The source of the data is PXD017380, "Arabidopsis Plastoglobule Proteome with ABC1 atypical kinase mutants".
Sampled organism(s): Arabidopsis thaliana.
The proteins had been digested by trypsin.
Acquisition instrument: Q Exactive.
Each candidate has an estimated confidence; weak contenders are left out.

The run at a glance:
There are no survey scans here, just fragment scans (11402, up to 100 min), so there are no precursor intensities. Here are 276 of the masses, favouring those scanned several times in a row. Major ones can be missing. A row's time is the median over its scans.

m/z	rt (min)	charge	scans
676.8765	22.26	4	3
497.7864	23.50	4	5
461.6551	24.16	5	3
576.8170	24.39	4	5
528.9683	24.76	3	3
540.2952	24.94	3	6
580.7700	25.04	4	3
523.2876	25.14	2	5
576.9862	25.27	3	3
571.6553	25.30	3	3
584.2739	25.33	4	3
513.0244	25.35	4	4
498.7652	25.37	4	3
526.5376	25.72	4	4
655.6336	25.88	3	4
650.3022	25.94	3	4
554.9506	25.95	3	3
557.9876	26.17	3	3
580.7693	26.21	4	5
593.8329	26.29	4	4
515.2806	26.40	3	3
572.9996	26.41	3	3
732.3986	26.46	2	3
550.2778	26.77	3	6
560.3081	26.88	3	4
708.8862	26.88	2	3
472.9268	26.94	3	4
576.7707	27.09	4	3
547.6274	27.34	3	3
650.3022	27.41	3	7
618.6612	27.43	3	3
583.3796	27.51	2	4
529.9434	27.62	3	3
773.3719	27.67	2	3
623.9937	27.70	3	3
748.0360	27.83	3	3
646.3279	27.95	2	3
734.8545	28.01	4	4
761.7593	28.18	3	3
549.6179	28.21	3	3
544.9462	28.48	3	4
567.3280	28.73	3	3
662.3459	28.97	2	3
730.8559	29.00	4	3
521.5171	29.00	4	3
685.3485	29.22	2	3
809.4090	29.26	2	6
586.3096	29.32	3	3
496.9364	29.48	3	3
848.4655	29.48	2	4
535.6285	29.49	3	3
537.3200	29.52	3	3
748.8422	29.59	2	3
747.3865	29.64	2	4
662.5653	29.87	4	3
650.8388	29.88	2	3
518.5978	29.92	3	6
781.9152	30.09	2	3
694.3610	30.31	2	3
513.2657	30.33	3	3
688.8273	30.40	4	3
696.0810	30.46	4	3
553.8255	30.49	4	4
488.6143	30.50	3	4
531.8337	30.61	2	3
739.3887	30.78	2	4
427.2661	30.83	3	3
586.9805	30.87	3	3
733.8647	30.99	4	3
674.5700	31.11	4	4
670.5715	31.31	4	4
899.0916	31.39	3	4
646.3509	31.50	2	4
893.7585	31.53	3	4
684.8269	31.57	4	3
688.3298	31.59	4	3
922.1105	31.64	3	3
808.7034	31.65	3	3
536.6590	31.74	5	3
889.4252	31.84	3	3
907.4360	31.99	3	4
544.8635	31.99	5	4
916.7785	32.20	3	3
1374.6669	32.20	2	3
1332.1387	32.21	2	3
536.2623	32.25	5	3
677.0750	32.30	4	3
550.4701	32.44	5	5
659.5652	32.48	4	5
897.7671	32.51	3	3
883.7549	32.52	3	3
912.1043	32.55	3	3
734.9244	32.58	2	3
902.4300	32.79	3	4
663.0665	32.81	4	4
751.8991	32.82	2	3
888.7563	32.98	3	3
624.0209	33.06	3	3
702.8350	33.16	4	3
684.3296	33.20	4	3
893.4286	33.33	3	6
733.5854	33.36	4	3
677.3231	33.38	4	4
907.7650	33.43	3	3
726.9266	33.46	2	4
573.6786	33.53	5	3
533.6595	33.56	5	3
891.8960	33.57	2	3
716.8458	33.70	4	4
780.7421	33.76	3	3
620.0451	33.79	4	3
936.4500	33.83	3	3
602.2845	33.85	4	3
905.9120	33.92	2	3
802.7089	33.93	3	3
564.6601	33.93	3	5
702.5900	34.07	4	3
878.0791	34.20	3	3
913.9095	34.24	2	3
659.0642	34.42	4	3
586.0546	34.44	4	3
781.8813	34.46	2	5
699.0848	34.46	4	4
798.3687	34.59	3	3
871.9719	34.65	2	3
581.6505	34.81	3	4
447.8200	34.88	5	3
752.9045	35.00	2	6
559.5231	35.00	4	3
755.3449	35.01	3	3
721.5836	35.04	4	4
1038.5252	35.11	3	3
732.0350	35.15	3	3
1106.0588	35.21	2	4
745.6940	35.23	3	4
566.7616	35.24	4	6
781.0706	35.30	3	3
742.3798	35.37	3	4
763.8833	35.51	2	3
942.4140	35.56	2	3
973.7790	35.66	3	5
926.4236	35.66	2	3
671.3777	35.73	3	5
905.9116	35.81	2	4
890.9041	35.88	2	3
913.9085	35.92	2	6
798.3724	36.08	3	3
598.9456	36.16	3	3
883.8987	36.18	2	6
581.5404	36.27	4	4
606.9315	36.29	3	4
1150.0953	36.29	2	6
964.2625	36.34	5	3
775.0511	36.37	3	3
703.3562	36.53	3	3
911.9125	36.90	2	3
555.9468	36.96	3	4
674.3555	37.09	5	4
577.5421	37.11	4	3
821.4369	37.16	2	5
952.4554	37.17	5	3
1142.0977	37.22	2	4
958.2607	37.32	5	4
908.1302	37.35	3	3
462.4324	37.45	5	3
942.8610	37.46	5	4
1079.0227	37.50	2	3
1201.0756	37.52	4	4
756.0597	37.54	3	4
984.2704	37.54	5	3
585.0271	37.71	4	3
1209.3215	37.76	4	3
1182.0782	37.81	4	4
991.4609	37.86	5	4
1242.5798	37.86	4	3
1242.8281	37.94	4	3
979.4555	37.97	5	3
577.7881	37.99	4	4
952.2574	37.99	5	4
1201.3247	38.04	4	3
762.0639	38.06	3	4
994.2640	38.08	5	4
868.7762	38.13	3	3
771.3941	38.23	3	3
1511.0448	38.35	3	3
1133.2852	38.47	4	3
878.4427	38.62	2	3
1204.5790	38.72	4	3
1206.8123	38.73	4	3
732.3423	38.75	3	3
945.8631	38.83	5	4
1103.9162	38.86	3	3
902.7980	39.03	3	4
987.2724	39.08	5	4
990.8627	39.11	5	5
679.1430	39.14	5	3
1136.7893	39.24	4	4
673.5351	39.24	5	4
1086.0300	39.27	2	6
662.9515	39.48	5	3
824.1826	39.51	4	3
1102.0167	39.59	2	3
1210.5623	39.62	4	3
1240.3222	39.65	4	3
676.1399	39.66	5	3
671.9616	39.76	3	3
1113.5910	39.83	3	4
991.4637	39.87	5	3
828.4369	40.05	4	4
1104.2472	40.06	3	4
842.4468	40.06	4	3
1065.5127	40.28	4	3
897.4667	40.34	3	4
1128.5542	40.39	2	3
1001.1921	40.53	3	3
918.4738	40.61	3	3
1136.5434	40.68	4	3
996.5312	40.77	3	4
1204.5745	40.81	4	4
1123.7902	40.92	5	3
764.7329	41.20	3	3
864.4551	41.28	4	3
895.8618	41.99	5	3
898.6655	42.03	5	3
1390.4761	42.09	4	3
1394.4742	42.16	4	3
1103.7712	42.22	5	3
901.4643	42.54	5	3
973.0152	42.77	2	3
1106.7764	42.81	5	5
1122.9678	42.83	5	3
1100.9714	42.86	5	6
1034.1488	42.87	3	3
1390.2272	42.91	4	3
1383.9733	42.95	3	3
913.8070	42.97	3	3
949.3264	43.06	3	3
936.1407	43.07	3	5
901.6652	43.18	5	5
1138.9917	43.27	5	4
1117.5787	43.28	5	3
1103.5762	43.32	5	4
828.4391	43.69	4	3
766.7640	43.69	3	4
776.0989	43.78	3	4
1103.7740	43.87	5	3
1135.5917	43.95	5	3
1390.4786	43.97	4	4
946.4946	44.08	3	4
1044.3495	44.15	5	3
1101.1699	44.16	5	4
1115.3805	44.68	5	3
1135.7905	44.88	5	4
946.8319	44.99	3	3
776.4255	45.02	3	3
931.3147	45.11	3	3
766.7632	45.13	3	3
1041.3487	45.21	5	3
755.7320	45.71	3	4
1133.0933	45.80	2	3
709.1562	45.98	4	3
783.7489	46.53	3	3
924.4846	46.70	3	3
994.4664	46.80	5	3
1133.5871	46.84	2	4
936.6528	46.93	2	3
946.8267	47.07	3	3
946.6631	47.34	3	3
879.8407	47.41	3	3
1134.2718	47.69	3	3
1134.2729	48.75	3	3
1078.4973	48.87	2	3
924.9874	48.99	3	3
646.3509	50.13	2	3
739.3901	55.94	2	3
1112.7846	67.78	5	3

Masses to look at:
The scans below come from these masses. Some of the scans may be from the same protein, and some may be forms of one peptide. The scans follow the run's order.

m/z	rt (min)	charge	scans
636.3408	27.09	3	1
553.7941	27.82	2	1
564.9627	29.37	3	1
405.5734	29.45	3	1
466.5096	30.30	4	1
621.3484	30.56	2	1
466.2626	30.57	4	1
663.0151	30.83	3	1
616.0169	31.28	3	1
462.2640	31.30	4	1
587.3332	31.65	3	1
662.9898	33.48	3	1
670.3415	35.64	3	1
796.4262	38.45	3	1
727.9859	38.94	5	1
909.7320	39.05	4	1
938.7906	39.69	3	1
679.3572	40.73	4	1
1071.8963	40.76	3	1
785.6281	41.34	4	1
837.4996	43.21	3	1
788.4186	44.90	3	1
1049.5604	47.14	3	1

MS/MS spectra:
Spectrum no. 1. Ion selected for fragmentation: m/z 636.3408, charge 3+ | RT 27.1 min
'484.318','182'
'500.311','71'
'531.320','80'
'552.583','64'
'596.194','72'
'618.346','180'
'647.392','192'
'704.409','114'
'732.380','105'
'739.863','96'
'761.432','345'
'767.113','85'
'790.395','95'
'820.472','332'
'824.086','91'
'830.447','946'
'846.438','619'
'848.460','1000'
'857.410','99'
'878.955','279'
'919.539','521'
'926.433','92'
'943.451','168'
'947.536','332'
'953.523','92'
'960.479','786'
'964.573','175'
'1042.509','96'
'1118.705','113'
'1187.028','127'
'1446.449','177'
Rank 1: TRIIYGGSVNGGNSAELAK - 99%
Protein: Triosephosphate isomerase, chloroplastic (TIM, Q9SKP6)
Annotated peaks: 484.318: b4+; 531.320: y5+; 618.346: y6+; 647.392: b5+; 704.409: b6+; 732.380: y7+; 761.432: b7+; 820.472: a8+; 830.447: b8-H2O+; 846.438: y9+; 848.460: b8+; 919.539: a9+; 943.451: y10-NH3+; 947.536: b9+; 960.479: y10+; 1042.509: y11-NH3+

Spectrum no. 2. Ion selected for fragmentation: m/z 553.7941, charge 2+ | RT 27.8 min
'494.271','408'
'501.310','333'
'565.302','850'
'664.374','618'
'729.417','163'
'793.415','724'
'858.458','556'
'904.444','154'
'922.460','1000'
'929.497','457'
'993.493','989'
Rank 1: IAEEVASM[+15.9949]LK - 99%
Protein: At5g45170 (At5g45170, Q6NMA9)
Annotated peaks: 494.271: y4+; 565.302: y5+; 664.374: y6+; 729.417: y7-CH4SO+; 793.415: y7+; 858.458: y8-CH4SO+; 904.444: y8-H2O+; 922.460: y8+; 929.497: y9-CH4SO+; 993.493: y9+

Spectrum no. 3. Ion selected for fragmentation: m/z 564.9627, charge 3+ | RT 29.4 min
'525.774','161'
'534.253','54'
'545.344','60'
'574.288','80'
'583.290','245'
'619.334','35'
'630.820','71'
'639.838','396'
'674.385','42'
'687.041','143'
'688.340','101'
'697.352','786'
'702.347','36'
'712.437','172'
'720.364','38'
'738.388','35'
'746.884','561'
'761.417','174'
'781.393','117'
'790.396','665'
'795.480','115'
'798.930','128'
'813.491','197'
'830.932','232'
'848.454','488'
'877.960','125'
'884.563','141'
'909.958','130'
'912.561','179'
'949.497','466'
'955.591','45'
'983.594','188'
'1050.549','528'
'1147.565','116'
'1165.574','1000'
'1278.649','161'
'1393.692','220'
Rank 1: LSVDIDTTSSERLEK - 99%
Protein: At5g45170 (At5g45170, Q6NMA9)
Annotated peaks: 525.774: y9++; 545.344: y4+; 574.288: y10-H2O++; 583.290: y10++; 630.820: y11-H2O++; 639.838: y11++; 674.385: y5+; 688.340: y12-H2O++; 697.352: y12++; 746.884: y13++; 761.417: y6+; 781.393: y14-H2O++; 790.396: y14++; 848.454: y7+; 949.497: y8+; 1050.549: y9+; 1147.565: y10-H2O+; 1165.574: y10+; 1278.649: y11+; 1393.692: y12+

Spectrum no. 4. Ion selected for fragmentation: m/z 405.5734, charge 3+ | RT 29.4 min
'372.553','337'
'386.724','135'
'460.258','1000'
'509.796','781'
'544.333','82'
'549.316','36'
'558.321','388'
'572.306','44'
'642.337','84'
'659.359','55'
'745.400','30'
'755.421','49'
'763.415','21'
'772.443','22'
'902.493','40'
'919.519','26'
Rank 1: VPVFLDGGVRR - 99%
Protein: (S)-2-hydroxy-acid oxidase (AT9943_LOCUS11023, A0A7G2EKV9)
Annotated peaks: 386.724: y7++; 460.258: y8++; 509.796: y9++; 544.333: y5+; 549.316: y10-H2O++; 558.321: y10++; 572.306: internal PVFLD; 642.337: y6-NH3+; 659.359: y6+; 755.421: y7-NH3+; 772.443: y7+; 902.493: y8-NH3+; 919.519: y8+

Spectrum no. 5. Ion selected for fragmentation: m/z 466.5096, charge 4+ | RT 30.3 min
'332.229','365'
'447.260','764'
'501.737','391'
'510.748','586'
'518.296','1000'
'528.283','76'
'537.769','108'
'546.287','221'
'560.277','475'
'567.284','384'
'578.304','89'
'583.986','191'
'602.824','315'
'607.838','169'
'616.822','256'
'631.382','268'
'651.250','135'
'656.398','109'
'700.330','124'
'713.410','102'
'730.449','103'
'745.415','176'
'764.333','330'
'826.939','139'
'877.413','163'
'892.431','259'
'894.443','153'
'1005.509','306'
Rank 1: IPYDM[+15.9949]QLKQVLAN[+0.9840]GKK - 95%
Protein: Cytochrome f (petA, P56771)
Annotated peaks: 332.229: y3+; 447.260: y4+; 518.296: y5+; 567.284: b9++; 583.986: y15+++; 616.822: b10++; 631.382: y6+; 651.250: internal PYDM[+15.9949]Q; 700.330: b6-CH4SO+; 713.410: y7-NH3+; 730.449: y7+; 745.415: y13++; 764.333: b6+; 826.939: y14++; 877.413: b7+; 1005.509: b8+

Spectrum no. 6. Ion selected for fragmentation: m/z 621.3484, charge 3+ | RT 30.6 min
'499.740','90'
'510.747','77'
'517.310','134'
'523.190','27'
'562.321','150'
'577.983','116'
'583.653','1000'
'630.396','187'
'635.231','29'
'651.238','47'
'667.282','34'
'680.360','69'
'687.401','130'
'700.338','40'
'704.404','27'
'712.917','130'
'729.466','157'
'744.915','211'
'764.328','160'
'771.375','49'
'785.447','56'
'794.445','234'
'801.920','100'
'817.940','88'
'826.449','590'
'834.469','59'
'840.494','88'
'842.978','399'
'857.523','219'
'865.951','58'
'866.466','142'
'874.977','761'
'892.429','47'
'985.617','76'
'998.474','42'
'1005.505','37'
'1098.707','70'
Against scan 5, the neutral mass is about 0.99 Da lighter. Shared peaks include scan 5's b6+ and b8+. Shifted by that mass, divided by the ion's charge: that scan's y5+ to 517.310, y6+ to 630.396, y7+ to 729.466, y13++ to 744.915, y14++ to 826.449.
Rank 1: IPYDM[+15.9949]QLKQVLANGKK - 99%
Protein: Cytochrome f (petA, P56771)
Annotated peaks: 517.310: y5+; 523.190: internal PYDM[+15.9949]; 583.653: y15+++; 630.396: y6+; 687.401: y12++; 712.917: y13-CH4SO++; 729.466: y7+; 744.915: y13++; 764.328: b6+; 794.445: y14-CH4SO++; 817.940: y14-NH3++; 826.449: y14++; 840.494: y8-NH3+; 842.978: y15-CH4SO++; 857.523: y8+; 866.466: y15-NH3++; 874.977: y15++; 985.617: y9+; 1005.505: b8+; 1098.707: y10+

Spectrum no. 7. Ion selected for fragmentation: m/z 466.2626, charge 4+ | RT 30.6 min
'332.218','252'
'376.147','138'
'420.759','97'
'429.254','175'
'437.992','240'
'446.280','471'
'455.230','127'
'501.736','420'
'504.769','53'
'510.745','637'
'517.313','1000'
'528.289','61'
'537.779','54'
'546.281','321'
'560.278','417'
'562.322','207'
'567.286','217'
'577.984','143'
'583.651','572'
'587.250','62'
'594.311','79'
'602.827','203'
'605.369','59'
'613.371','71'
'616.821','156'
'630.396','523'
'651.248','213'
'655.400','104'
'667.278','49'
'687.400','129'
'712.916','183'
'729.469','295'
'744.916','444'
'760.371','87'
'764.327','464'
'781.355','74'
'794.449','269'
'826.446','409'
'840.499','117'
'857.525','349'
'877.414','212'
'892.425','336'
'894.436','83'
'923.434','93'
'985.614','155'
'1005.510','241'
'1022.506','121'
Same neutral mass as scan 6, at another charge and at about the same time. The peaks in common include that scan's y6+, y7+, y8+, y9+, y12++, y13++, y14++ and y15+++.
Rank 1: IPYDM[+15.9949]QLKQVLANGKK - 99%
Protein: Cytochrome f (petA, P56771)
Annotated peaks: 437.992: y15++++; 446.280: y4+; 517.313: y5+; 567.286: b9++; 583.651: y15+++; 605.369: y11-NH3++; 613.371: y6-NH3+; 616.821: b10++; 630.396: y6+; 651.248: internal PYDM[+15.9949]Q; 655.400: y12-CH4SO++; 687.400: y12++; 712.916: y13-CH4SO++; 729.469: y7+; 744.916: y13++; 764.327: b6+; 794.449: y14-CH4SO++; 826.446: y14++; 840.499: y8-NH3+; 857.525: y8+; 877.414: b7+; 985.614: y9+; 1005.510: b8+

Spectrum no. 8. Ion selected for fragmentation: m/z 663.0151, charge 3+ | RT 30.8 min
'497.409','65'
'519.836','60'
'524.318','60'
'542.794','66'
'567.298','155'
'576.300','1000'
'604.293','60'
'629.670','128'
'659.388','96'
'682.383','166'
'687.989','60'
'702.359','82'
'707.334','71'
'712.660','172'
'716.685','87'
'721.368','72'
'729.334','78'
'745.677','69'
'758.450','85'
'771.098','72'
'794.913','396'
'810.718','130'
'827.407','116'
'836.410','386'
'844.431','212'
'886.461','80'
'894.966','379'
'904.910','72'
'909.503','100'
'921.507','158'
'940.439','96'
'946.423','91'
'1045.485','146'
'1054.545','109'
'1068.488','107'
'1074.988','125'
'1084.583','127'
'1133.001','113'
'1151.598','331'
Rank 1: TPTVFDNKYYVNLKER - 99%
Protein: Peroxidase 34 (PER34, Q9SMU8)
Annotated peaks: 542.794: y8++; 659.388: y5+; 721.368: y11++; 758.450: y6+; 794.913: y12++; 844.431: y13++; 886.461: y14-NH3++; 894.966: y14++; 921.507: y7+; 1084.583: y8+

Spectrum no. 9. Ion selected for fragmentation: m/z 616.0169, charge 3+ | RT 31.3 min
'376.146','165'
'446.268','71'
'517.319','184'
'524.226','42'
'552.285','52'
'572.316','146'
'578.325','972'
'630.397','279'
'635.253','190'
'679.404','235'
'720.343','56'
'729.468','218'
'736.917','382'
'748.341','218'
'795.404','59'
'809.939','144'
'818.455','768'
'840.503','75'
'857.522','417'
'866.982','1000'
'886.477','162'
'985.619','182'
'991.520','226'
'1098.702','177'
Compared with scan 7, this peptide measures about 15.99 Da lighter. The peaks in common include scan 7's y5+, y6+, y7+, y8+ and y9+. Moved by the same mass, divided by the ion's charge: that scan's b6+ to 748.341, y12++ to 679.404, y13++ to 736.917, y14++ to 818.455, y15+++ to 578.325.
Rank 1: IPYDMQLKQVLANGKK - 99%
Protein: Cytochrome f (petA, P56771)
Annotated peaks: 446.268: y4+; 517.319: y5+; 578.325: y15+++; 630.397: y6+; 635.253: internal PYDMQ; 679.404: y12++; 720.343: a6+; 729.468: y7+; 736.917: y13++; 748.341: b6+; 809.939: y14-NH3++; 818.455: y14++; 840.503: y8-NH3+; 857.522: y8+; 866.982: y15++; 985.619: y9+; 1098.702: y10+

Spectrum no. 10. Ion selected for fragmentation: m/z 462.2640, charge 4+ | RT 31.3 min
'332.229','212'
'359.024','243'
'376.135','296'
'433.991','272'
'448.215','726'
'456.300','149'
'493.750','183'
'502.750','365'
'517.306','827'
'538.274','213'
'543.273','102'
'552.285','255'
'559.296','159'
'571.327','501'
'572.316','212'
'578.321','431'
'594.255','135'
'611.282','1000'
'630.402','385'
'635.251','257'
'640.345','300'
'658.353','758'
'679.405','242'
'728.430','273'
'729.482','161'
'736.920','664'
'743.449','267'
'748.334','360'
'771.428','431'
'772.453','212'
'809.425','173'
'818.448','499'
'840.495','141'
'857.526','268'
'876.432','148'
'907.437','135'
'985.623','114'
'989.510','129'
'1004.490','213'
Same neutral mass as scan 9, at another charge and at about the same time. Shared peaks include scan 9's y5+, y6+, y8+, y9+, y12++, y13++, y14++ and y15+++.
Rank 1: IPYDMQLKQVLANGKK - 99%
Protein: Cytochrome f (petA, P56771)
Annotated peaks: 332.229: y3+; 433.991: y15++++; 517.306: y5+; 559.296: b9++; 578.321: y15+++; 630.402: y6+; 635.251: internal PYDMQ; 679.405: y12++; 736.920: y13++; 748.334: b6+; 818.448: y14++; 840.495: y8-NH3+; 857.526: y8+; 985.623: y9+; 989.510: b8+

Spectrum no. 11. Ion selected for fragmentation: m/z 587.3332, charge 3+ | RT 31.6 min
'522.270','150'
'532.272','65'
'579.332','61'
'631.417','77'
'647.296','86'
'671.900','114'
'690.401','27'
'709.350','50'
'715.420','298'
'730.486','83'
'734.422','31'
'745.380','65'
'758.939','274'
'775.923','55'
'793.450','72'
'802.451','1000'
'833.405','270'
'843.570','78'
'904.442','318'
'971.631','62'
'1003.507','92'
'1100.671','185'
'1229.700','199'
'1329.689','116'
Rank 1: GVSSSLEEQLVKEVKK - 99%
Protein: At5g45170 (At5g45170, Q6NMA9)
Annotated peaks: 631.417: y5+; 671.900: y11++; 715.420: y12++; 730.486: y6+; 758.939: y13++; 793.450: y14-H2O++; 802.451: y14++; 843.570: y7+; 971.631: y8+; 1100.671: y9+

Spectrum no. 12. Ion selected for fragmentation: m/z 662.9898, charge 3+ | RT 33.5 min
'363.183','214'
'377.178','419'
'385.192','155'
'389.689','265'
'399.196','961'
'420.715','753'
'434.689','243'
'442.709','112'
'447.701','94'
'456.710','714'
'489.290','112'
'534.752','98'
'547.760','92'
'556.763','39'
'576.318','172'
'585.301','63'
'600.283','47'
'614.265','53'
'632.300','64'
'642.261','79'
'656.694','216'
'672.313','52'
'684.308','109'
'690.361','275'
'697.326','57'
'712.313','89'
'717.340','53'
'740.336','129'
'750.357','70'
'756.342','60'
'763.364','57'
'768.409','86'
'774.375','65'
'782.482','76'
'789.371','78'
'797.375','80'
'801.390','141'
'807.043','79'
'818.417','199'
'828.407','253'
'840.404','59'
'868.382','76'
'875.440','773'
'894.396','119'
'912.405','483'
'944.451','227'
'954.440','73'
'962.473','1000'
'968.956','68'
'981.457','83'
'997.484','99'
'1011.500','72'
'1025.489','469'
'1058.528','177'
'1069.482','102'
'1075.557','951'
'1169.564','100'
Rank 1: SSLTDRIDISGQNSWVGK, carrying an aluminium ion in place of three protons (+23.958 Da) at an undetermined site - 40% / none of these - 60%
Protein: Triosephosphate isomerase, chloroplastic (TIM, Q9SKP6), if the peptide is right
Annotated peaks: 399.196: b7++; 447.701: b8-H2O++; 456.710: b8++; 489.290: y4+; 547.760: b10-H2O++; 556.763: b10++; 576.318: y5+; 690.361: y6+; 697.326: b13-H2O++; 797.375: b7+; 801.390: y7-NH3+; 818.417: y7+; 875.440: y8+; 894.396: b8-H2O+; 912.405: b8+; 962.473: y9+; 1025.489: b9+; 1058.528: y10-NH3+; 1075.557: y10+

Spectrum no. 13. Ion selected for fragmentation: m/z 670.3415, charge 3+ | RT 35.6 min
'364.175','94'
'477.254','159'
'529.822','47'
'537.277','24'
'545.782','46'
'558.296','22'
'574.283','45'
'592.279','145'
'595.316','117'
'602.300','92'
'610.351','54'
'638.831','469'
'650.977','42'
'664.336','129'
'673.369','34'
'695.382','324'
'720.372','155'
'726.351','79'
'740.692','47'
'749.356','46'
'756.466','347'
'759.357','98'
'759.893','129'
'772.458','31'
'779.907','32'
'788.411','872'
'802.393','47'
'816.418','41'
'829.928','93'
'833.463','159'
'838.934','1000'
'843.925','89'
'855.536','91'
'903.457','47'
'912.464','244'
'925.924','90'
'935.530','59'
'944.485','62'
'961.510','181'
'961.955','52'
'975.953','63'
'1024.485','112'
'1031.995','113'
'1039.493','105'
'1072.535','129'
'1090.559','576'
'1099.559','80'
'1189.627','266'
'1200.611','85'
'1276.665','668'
Rank 1: GGAFTGEISVEQLKDLGC[+57.0215]K - 99%
Protein: Triosephosphate isomerase, chloroplastic (TIM, Q9SKP6)
Annotated peaks: 477.254: y4+; 537.277: y9-NH3++; 545.782: y9++; 592.279: y5+; 595.316: y10++; 638.831: y11++; 664.336: precursor-H2O+++; 695.382: y12++; 720.372: y6+; 759.893: y13++; 779.907: y14-NH3++; 788.411: y14++; 816.418: y7-NH3+; 829.928: y15-H2O++; 833.463: y7+; 838.934: y15++; 903.457: y16-H2O++; 912.464: y16++; 944.485: y8-NH3+; 961.510: y8+; 1072.535: y9-H2O+; 1090.559: y9+; 1189.627: y10+; 1276.665: y11+

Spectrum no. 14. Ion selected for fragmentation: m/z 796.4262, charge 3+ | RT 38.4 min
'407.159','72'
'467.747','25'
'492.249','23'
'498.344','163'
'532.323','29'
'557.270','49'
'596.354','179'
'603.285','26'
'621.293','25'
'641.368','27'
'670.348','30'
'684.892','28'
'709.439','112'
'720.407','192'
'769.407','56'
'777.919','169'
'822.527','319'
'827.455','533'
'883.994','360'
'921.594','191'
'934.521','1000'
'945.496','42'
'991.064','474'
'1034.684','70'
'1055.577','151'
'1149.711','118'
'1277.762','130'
Rank 1: GGYEITIVDASNGREVIDIIPR - 90%
Protein: Cytochrome f (petA, P56771)
Annotated peaks: 407.159: b4+; 498.344: y4+; 603.285: b6-H2O+; 621.293: b6+; 641.368: y11++; 684.892: y12++; 720.407: y13++; 769.407: y14-NH3++; 777.919: y14++; 827.455: y15++; 883.994: y16++; 934.521: y17++; 991.064: y18++; 1055.577: y19++
Likely interfering peptide: ALEGADLVIIPAGVPR (2+, m/z 795.97): 596.354: y6+; 670.348: b7+; 709.439: y7+; 822.527: y8+; 921.594: y9+; 1034.684: y10+; 1149.711: y11+; 1277.762: y13+

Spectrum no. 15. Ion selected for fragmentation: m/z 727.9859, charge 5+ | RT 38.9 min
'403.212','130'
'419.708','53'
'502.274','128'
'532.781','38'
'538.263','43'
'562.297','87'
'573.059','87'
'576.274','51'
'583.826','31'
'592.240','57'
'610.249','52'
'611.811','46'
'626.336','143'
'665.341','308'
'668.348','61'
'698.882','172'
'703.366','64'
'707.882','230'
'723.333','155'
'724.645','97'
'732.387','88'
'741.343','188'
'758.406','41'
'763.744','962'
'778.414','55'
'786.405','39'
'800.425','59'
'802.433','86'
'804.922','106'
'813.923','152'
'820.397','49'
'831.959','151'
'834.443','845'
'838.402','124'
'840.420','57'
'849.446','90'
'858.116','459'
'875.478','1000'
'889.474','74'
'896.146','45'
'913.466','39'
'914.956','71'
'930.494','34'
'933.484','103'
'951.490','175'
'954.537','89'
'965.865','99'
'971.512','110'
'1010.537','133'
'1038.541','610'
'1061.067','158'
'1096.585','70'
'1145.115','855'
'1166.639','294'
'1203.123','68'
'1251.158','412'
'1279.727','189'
Rank 1: YSEITFPILAPDPATNKDVHFLKYPIYVGGNR - 99%
Protein: Cytochrome f (petA, P56771)
Annotated peaks: 403.212: y4+; 502.274: y5+; 576.274: b5-H2O+; 583.826: y10++; 665.341: y6+; 723.333: b6-H2O+; 741.343: b6+; 763.744: y20+++; 778.414: y7+; 786.405: b21+++; 820.397: b7-H2O+; 831.959: y14++; 834.443: y22+++; 838.402: b7+; 858.116: y23+++; 875.478: y8+; 889.474: y15++; 933.484: b8-H2O+; 951.490: b8+; 965.865: y26+++; 1010.537: y17++; 1038.541: y9+; 1061.067: y18++; 1096.585: y19++; 1145.115: y20++; 1166.639: y10+; 1251.158: y22++; 1279.727: y11+

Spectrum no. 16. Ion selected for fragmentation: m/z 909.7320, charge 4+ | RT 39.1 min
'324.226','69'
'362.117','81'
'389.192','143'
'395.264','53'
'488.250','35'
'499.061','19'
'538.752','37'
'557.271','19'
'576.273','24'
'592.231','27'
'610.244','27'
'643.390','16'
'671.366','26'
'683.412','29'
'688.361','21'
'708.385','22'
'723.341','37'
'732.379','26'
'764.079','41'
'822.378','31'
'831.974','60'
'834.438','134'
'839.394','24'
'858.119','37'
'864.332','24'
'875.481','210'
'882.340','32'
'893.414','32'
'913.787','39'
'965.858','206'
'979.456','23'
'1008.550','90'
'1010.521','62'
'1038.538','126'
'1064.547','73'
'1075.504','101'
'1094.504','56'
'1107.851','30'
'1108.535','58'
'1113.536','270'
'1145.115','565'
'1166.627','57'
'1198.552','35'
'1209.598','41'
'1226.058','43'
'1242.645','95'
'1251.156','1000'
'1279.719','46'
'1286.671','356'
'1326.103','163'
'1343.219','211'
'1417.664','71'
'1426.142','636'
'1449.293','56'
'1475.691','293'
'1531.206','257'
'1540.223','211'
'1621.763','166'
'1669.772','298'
The same neutral mass as scan 15, at another charge and at about the same time. The peaks in common include scan 15's y9+, y10+, y11+, y20++, y22++, y22+++, y23+++ and y26+++.
Rank 1: YSEITFPILAPDPATNKDVHFLKYPIYVGGNR - 90%
Protein: Cytochrome f (petA, P56771)
Annotated peaks: 395.264: internal PILA; 576.273: b5-H2O+; 723.341: b6-H2O+; 834.438: y22+++; 858.119: y23+++; 875.481: y8+; 965.858: y26+++; 1038.538: y9+; 1145.115: y20++; 1166.627: y10+; 1242.645: y22-NH3++; 1251.156: y22++; 1279.719: y11+; 1286.671: y23++; 1343.219: y24++

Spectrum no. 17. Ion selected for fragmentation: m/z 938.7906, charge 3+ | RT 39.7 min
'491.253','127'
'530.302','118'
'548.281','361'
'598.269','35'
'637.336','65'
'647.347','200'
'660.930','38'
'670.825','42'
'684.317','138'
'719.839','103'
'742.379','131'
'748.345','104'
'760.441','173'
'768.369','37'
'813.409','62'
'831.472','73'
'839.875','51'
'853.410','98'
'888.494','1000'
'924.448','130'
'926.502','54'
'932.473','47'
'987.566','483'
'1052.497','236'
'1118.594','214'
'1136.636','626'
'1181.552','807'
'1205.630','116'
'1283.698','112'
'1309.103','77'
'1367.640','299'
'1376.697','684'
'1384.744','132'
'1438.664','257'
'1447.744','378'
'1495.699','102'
Rank 1: DAVTHLTDAQEWAGGGSMVGALVGSTQR - 99%
Protein: Phosphoglycolate phosphatase 1B, chloroplastic (PGLP1B, P0DKC4) (or a close relative)
Annotated peaks: 491.253: y4+; 548.281: y5+; 637.336: b6+; 647.347: y6+; 684.317: b12++; 719.839: b13++; 748.345: b14++; 760.441: y7+; 831.472: y8+; 839.875: b17-H2O++; 853.410: b8+; 888.494: y9+; 924.448: b9+; 987.566: y10+; 1052.497: b10+; 1118.594: y11+; 1181.552: b11+; 1205.630: y12+; 1367.640: b12+; 1376.697: y15+; 1438.664: b13+; 1447.744: y16+; 1495.699: b14+

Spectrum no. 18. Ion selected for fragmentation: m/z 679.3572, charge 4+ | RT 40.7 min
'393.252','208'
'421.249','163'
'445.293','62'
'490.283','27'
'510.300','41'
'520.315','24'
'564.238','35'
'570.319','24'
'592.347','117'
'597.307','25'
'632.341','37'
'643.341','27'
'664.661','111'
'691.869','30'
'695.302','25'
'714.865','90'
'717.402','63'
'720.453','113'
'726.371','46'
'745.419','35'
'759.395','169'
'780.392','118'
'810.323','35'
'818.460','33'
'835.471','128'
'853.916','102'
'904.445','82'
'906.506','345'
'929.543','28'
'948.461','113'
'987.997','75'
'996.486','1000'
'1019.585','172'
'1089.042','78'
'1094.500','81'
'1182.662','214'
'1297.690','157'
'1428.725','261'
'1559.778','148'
Rank 1: EPLVVGKPSTFMMDYLADKFGIQK - 99%
Protein: Phosphoglycolate phosphatase 1B, chloroplastic (PGLP1B, P0DKC4) (or a close relative)
Annotated peaks: 421.249: b4-H2O+; 510.300: y9++; 520.315: b5-H2O+; 592.347: y5+; 664.661: y17+++; 714.865: y12++; 720.453: y6+; 726.371: y19+++; 759.395: y20+++; 780.392: y13++; 835.471: y7+; 853.916: y14++; 904.445: y15++; 906.506: y8+; 996.486: y17++; 1019.585: y9+; 1089.042: y19++; 1182.662: y10+; 1297.690: y11+; 1428.725: y12+; 1559.778: y13+

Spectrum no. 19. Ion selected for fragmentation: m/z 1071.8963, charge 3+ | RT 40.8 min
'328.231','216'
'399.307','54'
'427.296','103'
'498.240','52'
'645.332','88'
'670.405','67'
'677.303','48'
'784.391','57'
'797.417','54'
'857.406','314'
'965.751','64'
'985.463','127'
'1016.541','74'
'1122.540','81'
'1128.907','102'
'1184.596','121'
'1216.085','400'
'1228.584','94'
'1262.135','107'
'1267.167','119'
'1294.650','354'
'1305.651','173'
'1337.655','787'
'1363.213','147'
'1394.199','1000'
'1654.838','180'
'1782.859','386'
Rank 1: TLLVLSGVTSISM[+15.9949]LESPENKIQPDFYTSK - 90%
Protein: Phosphoglycolate phosphatase 1B, chloroplastic (PGLP1B, P0DKC4)
Annotated peaks: 427.296: b4+; 645.332: y5+; 857.406: y7+; 985.463: y8+; 1216.085: y21++; 1305.651: y24-CH4SO++; 1337.655: y24++; 1394.199: y25++; 1782.859: y15+

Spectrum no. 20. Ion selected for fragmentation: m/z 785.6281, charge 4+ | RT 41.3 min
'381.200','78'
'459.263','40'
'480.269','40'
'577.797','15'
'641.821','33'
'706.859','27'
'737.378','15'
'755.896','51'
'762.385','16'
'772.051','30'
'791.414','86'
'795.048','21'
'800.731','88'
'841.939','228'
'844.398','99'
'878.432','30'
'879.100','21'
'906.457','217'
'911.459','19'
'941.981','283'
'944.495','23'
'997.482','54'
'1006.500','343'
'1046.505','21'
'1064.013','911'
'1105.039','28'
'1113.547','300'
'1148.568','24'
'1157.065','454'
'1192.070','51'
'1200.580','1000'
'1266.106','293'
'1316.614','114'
Rank 1: GFGFVTMSSVDEAETAVEKFNRYDLNGR - 99%
Protein: 31 kDa ribonucleoprotein, chloroplastic (CP31A, Q04836)
Annotated peaks: 577.797: y9++; 755.896: y12++; 791.414: y13++; 800.731: y21+++; 841.939: y14++; 844.398: y22+++; 906.457: y15++; 941.981: y16++; 1006.500: y17++; 1064.013: y18++; 1105.039: y19-NH3++; 1113.547: y19++; 1157.065: y20++; 1192.070: y21-NH3++; 1200.580: y21++; 1266.106: y22++; 1316.614: y23++

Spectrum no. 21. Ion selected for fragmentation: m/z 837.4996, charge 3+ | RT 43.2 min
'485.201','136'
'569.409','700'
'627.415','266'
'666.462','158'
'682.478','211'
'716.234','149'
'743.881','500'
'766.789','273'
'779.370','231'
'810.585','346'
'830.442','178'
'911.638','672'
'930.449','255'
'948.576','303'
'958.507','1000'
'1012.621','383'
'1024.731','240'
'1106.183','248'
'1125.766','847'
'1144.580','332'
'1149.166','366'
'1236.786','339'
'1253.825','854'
Rank 1: TLSWKDVQWLQTITKLPILVK - 99%
Protein: (S)-2-hydroxy-acid oxidase (AT9943_LOCUS11023, A0A7G2EKV9)
Annotated peaks: 569.409: y5+; 627.415: y11++; 682.478: y6+; 743.881: b12++; 810.585: y7+; 830.442: b7+; 911.638: y8+; 958.507: b8+; 1024.731: y9+; 1125.766: y10+; 1144.580: b9+; 1236.786: y11-NH3+; 1253.825: y11+

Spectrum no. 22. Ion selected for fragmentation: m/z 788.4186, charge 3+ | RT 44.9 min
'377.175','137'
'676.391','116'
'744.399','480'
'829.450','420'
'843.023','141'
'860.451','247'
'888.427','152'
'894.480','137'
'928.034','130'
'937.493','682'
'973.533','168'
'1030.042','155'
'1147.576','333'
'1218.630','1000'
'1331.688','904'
Rank 1: AAYALSEGLGVIAC[+71.0371]IGEKLEER - 40% / none of these - 60%
Protein: Triosephosphate isomerase, chloroplastic (TIM, Q9SKP6), if the peptide is right
Annotated peaks: 377.175: b4+; 744.399: y13++; 829.450: y15++; 860.451: y7+; 937.493: y17++; 973.533: y8+; 1147.576: y9+; 1218.630: y10+; 1331.688: y11+

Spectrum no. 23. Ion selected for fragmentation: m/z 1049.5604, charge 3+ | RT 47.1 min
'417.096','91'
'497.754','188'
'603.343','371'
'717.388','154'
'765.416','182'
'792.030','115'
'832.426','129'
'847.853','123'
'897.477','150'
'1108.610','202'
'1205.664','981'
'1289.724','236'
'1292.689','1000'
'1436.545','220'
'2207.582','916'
Rank 1: LISDLNSATLEADVDVVVSPPFVYIDQVK - 60% / none of these - 40%
Protein: Triosephosphate isomerase, chloroplastic (TIM, Q9SKP6), if the peptide is right
Annotated peaks: 603.343: y10++; 765.416: y6+; 897.477: b9-H2O+; 1108.610: y9+; 1205.664: y10+; 1292.689: y11+

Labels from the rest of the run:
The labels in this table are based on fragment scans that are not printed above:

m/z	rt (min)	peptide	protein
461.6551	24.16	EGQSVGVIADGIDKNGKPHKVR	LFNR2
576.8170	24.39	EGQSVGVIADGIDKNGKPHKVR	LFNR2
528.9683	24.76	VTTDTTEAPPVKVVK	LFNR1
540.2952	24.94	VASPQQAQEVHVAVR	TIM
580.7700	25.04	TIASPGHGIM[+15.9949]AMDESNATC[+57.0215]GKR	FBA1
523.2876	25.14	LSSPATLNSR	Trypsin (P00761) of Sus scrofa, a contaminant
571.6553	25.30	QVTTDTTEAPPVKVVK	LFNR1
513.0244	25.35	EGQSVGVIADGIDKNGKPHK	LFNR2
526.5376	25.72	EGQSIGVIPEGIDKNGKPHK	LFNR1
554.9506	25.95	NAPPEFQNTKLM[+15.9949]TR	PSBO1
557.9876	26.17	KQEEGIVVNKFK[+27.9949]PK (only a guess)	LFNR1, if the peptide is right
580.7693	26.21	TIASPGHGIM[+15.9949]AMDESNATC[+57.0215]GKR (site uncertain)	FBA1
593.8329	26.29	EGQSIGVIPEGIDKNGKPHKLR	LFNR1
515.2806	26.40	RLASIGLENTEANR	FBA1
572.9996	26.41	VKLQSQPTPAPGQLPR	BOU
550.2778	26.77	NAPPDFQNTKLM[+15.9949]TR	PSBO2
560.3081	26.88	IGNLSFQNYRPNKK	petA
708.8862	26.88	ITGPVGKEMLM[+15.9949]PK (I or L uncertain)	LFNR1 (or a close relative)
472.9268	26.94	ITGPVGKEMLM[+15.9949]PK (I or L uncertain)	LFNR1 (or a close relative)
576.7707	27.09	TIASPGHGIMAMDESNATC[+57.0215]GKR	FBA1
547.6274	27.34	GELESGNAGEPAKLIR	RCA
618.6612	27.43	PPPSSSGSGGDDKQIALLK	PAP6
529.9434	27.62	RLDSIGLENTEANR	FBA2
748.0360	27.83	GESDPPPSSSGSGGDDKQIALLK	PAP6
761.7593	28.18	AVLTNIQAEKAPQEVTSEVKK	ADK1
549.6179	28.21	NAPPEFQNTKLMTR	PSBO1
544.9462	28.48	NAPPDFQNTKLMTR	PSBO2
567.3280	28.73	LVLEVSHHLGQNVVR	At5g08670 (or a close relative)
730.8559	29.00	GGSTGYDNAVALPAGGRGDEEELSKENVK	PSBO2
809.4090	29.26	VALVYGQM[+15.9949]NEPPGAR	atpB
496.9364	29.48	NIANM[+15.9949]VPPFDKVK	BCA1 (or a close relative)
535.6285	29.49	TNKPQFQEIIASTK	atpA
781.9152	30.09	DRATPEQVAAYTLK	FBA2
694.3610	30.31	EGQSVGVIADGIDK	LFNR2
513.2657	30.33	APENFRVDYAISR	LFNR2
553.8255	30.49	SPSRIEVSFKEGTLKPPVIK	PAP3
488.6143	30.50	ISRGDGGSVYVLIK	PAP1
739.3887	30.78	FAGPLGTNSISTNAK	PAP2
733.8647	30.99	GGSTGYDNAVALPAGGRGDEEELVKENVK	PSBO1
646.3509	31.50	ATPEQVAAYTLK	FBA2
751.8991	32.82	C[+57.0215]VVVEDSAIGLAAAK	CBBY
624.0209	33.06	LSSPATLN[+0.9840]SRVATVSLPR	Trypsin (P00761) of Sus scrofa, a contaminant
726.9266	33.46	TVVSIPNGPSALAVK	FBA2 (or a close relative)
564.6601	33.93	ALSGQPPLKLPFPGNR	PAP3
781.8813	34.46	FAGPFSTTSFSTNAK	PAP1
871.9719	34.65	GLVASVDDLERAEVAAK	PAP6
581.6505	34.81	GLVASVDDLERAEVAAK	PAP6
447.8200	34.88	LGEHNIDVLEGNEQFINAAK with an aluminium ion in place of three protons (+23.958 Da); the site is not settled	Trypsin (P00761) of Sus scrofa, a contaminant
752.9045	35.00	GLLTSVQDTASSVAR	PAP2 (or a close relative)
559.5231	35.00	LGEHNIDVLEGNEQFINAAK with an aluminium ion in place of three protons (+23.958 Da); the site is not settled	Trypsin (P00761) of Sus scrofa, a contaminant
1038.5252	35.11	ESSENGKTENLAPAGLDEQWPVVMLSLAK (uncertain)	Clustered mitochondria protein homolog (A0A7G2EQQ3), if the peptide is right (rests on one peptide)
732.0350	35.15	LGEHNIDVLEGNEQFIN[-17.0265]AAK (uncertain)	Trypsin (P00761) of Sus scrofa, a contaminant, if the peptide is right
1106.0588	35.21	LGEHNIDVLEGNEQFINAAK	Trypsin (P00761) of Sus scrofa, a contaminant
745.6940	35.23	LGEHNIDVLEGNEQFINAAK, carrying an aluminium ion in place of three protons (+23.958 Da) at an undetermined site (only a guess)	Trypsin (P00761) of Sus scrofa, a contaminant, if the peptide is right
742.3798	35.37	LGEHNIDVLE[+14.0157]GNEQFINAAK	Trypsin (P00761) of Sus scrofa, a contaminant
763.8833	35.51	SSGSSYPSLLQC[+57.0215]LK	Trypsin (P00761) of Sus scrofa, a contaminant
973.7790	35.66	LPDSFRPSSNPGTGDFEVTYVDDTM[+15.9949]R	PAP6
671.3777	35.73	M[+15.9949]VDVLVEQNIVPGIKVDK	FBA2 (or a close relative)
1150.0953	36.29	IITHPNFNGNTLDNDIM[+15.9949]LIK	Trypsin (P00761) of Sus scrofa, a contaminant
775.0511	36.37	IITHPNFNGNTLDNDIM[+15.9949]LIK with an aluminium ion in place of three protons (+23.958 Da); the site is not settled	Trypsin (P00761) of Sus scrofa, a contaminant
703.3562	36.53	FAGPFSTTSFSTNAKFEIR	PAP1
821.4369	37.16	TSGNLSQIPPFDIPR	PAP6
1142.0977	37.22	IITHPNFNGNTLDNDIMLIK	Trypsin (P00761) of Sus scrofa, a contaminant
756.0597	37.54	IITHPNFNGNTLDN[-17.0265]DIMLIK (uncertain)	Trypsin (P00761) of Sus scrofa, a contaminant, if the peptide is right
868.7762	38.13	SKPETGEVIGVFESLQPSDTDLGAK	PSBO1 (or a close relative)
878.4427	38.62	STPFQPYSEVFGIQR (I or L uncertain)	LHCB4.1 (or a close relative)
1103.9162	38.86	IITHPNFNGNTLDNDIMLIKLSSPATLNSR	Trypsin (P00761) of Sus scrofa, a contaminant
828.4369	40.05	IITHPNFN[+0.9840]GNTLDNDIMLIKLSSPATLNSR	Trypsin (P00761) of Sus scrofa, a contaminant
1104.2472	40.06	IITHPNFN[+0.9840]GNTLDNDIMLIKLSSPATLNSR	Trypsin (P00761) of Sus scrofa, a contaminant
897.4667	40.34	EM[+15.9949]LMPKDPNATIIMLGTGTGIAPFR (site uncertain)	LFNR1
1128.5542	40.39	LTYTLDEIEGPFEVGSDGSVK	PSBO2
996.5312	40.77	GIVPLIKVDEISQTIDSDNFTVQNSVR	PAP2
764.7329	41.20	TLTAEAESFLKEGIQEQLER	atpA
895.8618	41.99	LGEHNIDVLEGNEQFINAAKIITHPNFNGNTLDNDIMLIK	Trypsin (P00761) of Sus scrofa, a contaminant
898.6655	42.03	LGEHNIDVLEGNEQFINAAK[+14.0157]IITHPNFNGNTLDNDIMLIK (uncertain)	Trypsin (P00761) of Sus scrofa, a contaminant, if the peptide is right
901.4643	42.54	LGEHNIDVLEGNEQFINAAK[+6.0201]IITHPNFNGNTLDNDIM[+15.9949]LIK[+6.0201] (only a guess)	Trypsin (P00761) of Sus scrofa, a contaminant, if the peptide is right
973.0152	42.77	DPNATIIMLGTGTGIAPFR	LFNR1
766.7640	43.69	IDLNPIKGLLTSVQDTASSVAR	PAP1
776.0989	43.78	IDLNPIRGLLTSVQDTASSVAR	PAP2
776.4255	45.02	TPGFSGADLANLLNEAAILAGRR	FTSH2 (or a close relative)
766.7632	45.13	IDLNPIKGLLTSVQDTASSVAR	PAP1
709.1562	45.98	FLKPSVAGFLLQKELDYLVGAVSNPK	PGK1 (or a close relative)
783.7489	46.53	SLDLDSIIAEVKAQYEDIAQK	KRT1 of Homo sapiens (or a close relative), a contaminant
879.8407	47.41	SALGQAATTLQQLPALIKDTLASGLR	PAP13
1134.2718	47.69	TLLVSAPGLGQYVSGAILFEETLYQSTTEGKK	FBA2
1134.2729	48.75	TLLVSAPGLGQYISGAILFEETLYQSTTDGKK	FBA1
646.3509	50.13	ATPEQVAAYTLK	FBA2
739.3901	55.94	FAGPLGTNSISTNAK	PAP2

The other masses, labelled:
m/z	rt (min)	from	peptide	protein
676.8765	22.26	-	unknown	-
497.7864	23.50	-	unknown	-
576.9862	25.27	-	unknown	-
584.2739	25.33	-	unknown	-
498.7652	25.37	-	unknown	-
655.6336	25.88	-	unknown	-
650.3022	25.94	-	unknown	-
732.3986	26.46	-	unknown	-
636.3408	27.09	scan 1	TRIIYGGSVNGGNSAELAK	TIM
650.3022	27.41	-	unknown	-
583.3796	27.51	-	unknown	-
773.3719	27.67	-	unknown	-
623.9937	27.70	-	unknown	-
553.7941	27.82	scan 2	IAEEVASM[+15.9949]LK	At5g45170 (Q6NMA9)
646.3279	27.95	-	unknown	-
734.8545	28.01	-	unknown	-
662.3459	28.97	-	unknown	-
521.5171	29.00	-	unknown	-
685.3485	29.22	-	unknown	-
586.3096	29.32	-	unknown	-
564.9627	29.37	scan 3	LSVDIDTTSSERLEK	At5g45170 (Q6NMA9)
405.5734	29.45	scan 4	VPVFLDGGVRR	(S)-2-hydroxy-acid oxidase (A0A7G2EKV9)
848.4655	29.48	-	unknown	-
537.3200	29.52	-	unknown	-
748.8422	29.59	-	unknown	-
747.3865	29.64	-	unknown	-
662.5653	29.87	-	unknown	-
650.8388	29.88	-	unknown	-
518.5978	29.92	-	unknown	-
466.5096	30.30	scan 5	IPYDM[+15.9949]QLKQVLAN[+0.9840]GKK	petA
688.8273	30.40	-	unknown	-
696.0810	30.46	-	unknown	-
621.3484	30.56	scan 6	IPYDM[+15.9949]QLKQVLANGKK	petA
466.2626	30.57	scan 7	IPYDM[+15.9949]QLKQVLANGKK	petA
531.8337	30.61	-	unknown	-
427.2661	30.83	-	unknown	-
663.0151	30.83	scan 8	TPTVFDNKYYVNLKER	PER34
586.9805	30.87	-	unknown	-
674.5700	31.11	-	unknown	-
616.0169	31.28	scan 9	IPYDMQLKQVLANGKK	petA
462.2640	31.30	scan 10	IPYDMQLKQVLANGKK	petA
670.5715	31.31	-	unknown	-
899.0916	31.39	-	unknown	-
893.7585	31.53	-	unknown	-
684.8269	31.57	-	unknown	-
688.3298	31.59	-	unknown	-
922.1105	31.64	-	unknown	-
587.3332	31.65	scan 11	GVSSSLEEQLVKEVKK	At5g45170 (Q6NMA9)
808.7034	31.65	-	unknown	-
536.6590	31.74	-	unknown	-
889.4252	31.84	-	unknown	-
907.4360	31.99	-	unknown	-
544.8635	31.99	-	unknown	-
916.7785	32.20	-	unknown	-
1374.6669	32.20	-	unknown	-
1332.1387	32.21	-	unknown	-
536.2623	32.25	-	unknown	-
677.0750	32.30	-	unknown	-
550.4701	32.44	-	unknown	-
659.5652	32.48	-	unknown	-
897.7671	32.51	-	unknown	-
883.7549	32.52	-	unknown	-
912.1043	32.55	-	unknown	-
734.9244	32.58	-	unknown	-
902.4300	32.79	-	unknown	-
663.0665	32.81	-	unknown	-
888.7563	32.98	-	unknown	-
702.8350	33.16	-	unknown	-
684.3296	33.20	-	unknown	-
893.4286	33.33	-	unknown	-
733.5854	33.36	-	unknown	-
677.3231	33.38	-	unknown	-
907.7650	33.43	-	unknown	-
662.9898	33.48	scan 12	SSLTDRIDISGQNSWVGK and an aluminium ion in place of three protons (+23.958 Da), position not fixed by the fragments (only a guess)	TIM, if the peptide is right
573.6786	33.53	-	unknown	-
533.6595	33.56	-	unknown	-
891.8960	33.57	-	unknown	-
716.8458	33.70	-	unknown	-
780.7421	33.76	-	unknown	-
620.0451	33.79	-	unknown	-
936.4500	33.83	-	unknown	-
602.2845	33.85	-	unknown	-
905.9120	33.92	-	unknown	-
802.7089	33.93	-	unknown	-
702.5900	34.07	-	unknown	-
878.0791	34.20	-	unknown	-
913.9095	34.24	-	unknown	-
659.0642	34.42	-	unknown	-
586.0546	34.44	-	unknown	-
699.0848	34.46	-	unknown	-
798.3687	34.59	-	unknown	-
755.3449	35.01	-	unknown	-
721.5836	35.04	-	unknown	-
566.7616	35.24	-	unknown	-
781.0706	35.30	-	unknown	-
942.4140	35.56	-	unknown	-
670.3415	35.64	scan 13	GGAFTGEISVEQLKDLGC[+57.0215]K	TIM
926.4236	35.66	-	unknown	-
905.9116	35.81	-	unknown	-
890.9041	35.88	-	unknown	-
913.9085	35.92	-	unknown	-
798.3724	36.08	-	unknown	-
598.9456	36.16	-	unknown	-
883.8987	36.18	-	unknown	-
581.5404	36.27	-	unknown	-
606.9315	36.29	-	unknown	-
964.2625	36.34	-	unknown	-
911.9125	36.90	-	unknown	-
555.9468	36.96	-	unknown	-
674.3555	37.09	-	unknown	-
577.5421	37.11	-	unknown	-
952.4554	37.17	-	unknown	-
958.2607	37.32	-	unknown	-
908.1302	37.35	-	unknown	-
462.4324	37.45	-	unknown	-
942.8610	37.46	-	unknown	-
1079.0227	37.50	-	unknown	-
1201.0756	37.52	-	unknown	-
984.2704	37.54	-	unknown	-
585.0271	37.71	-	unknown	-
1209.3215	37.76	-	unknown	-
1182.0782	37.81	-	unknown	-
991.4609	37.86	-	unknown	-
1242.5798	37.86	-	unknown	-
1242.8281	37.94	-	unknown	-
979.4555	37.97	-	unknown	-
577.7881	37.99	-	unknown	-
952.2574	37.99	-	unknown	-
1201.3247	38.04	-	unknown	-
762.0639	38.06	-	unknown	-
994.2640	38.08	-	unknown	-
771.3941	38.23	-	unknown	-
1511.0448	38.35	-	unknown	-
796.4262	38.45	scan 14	GGYEITIVDASNGREVIDIIPR	petA
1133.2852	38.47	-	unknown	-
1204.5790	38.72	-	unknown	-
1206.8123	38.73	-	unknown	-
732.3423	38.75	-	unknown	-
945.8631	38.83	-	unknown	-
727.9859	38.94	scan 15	YSEITFPILAPDPATNKDVHFLKYPIYVGGNR	petA
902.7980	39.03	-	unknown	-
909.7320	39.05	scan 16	YSEITFPILAPDPATNKDVHFLKYPIYVGGNR	petA
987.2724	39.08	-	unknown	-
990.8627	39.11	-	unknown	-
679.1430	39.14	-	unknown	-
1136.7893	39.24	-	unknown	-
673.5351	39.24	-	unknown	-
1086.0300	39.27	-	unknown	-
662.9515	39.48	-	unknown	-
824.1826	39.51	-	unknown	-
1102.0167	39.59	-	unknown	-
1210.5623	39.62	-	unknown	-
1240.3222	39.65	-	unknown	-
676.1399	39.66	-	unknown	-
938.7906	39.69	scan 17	DAVTHLTDAQEWAGGGSMVGALVGSTQR	PGLP1B (or a close relative)
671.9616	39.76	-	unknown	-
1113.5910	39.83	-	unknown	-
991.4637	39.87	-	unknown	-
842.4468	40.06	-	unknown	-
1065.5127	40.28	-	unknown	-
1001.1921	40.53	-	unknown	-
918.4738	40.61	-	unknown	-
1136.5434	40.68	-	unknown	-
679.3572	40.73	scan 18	EPLVVGKPSTFMMDYLADKFGIQK	PGLP1B (or a close relative)
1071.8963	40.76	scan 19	TLLVLSGVTSISM[+15.9949]LESPENKIQPDFYTSK	PGLP1B
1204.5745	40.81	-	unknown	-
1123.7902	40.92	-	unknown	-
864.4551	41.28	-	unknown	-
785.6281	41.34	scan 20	GFGFVTMSSVDEAETAVEKFNRYDLNGR	CP31A
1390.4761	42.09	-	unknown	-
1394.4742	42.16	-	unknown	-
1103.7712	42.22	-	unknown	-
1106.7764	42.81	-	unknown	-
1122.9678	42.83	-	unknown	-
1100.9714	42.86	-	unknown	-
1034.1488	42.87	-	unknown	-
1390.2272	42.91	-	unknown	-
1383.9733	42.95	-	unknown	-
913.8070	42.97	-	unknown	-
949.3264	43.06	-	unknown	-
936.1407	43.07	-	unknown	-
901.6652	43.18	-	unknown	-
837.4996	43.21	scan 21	TLSWKDVQWLQTITKLPILVK	(S)-2-hydroxy-acid oxidase (A0A7G2EKV9)
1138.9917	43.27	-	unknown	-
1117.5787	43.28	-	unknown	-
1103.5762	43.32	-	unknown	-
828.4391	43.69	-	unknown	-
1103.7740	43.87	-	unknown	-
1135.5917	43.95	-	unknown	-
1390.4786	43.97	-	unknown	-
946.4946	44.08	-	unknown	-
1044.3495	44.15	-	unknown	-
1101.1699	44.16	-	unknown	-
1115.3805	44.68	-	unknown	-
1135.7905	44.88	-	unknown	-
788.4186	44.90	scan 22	AAYALSEGLGVIAC[+71.0371]IGEKLEER (only a guess)	TIM, if the peptide is right
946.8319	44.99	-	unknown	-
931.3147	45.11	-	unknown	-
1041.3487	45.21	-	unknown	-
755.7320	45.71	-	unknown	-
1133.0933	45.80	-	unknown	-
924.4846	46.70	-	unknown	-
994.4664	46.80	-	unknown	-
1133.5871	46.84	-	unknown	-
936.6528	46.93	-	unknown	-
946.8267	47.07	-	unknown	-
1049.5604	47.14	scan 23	LISDLNSATLEADVDVVVSPPFVYIDQVK (uncertain)	TIM, if the peptide is right
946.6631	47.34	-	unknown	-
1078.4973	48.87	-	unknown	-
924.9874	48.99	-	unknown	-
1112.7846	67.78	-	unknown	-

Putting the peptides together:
- Scans 1 and 13: 2 peptides of Triosephosphate isomerase, chloroplastic (TIM, Q9SKP6). These scans cover residues 131-149 and 264-282 of its 315 residues. Scans 12, 22 and 23 may belong here too.
- Scans 2, 3 and 11: 3 peptides of At5g45170 (At5g45170, Q6NMA9). These scans cover residues 246-261 and 270-294 of its 372 residues.
- Scans 4 and 21: 2 peptides of (S)-2-hydroxy-acid oxidase (AT9943_LOCUS11023, A0A7G2EKV9). These scans cover residues 280-290 and 587-607 of its 744 residues.
- Scans 5, 6, 7, 9, 10, 14, 15 and 16: 3 peptides of Cytochrome f (petA, P56771). These scans cover residues 86-101, 158-189 and 223-244 of its 320 residues.
- Scans 17, 18 and 19: 3 peptides of Phosphoglycolate phosphatase 1B, chloroplastic (PGLP1B, P0DKC4). These scans cover residues 247-298 and 322-350 of its 362 residues. 2 of the peptides could also come from a close relative.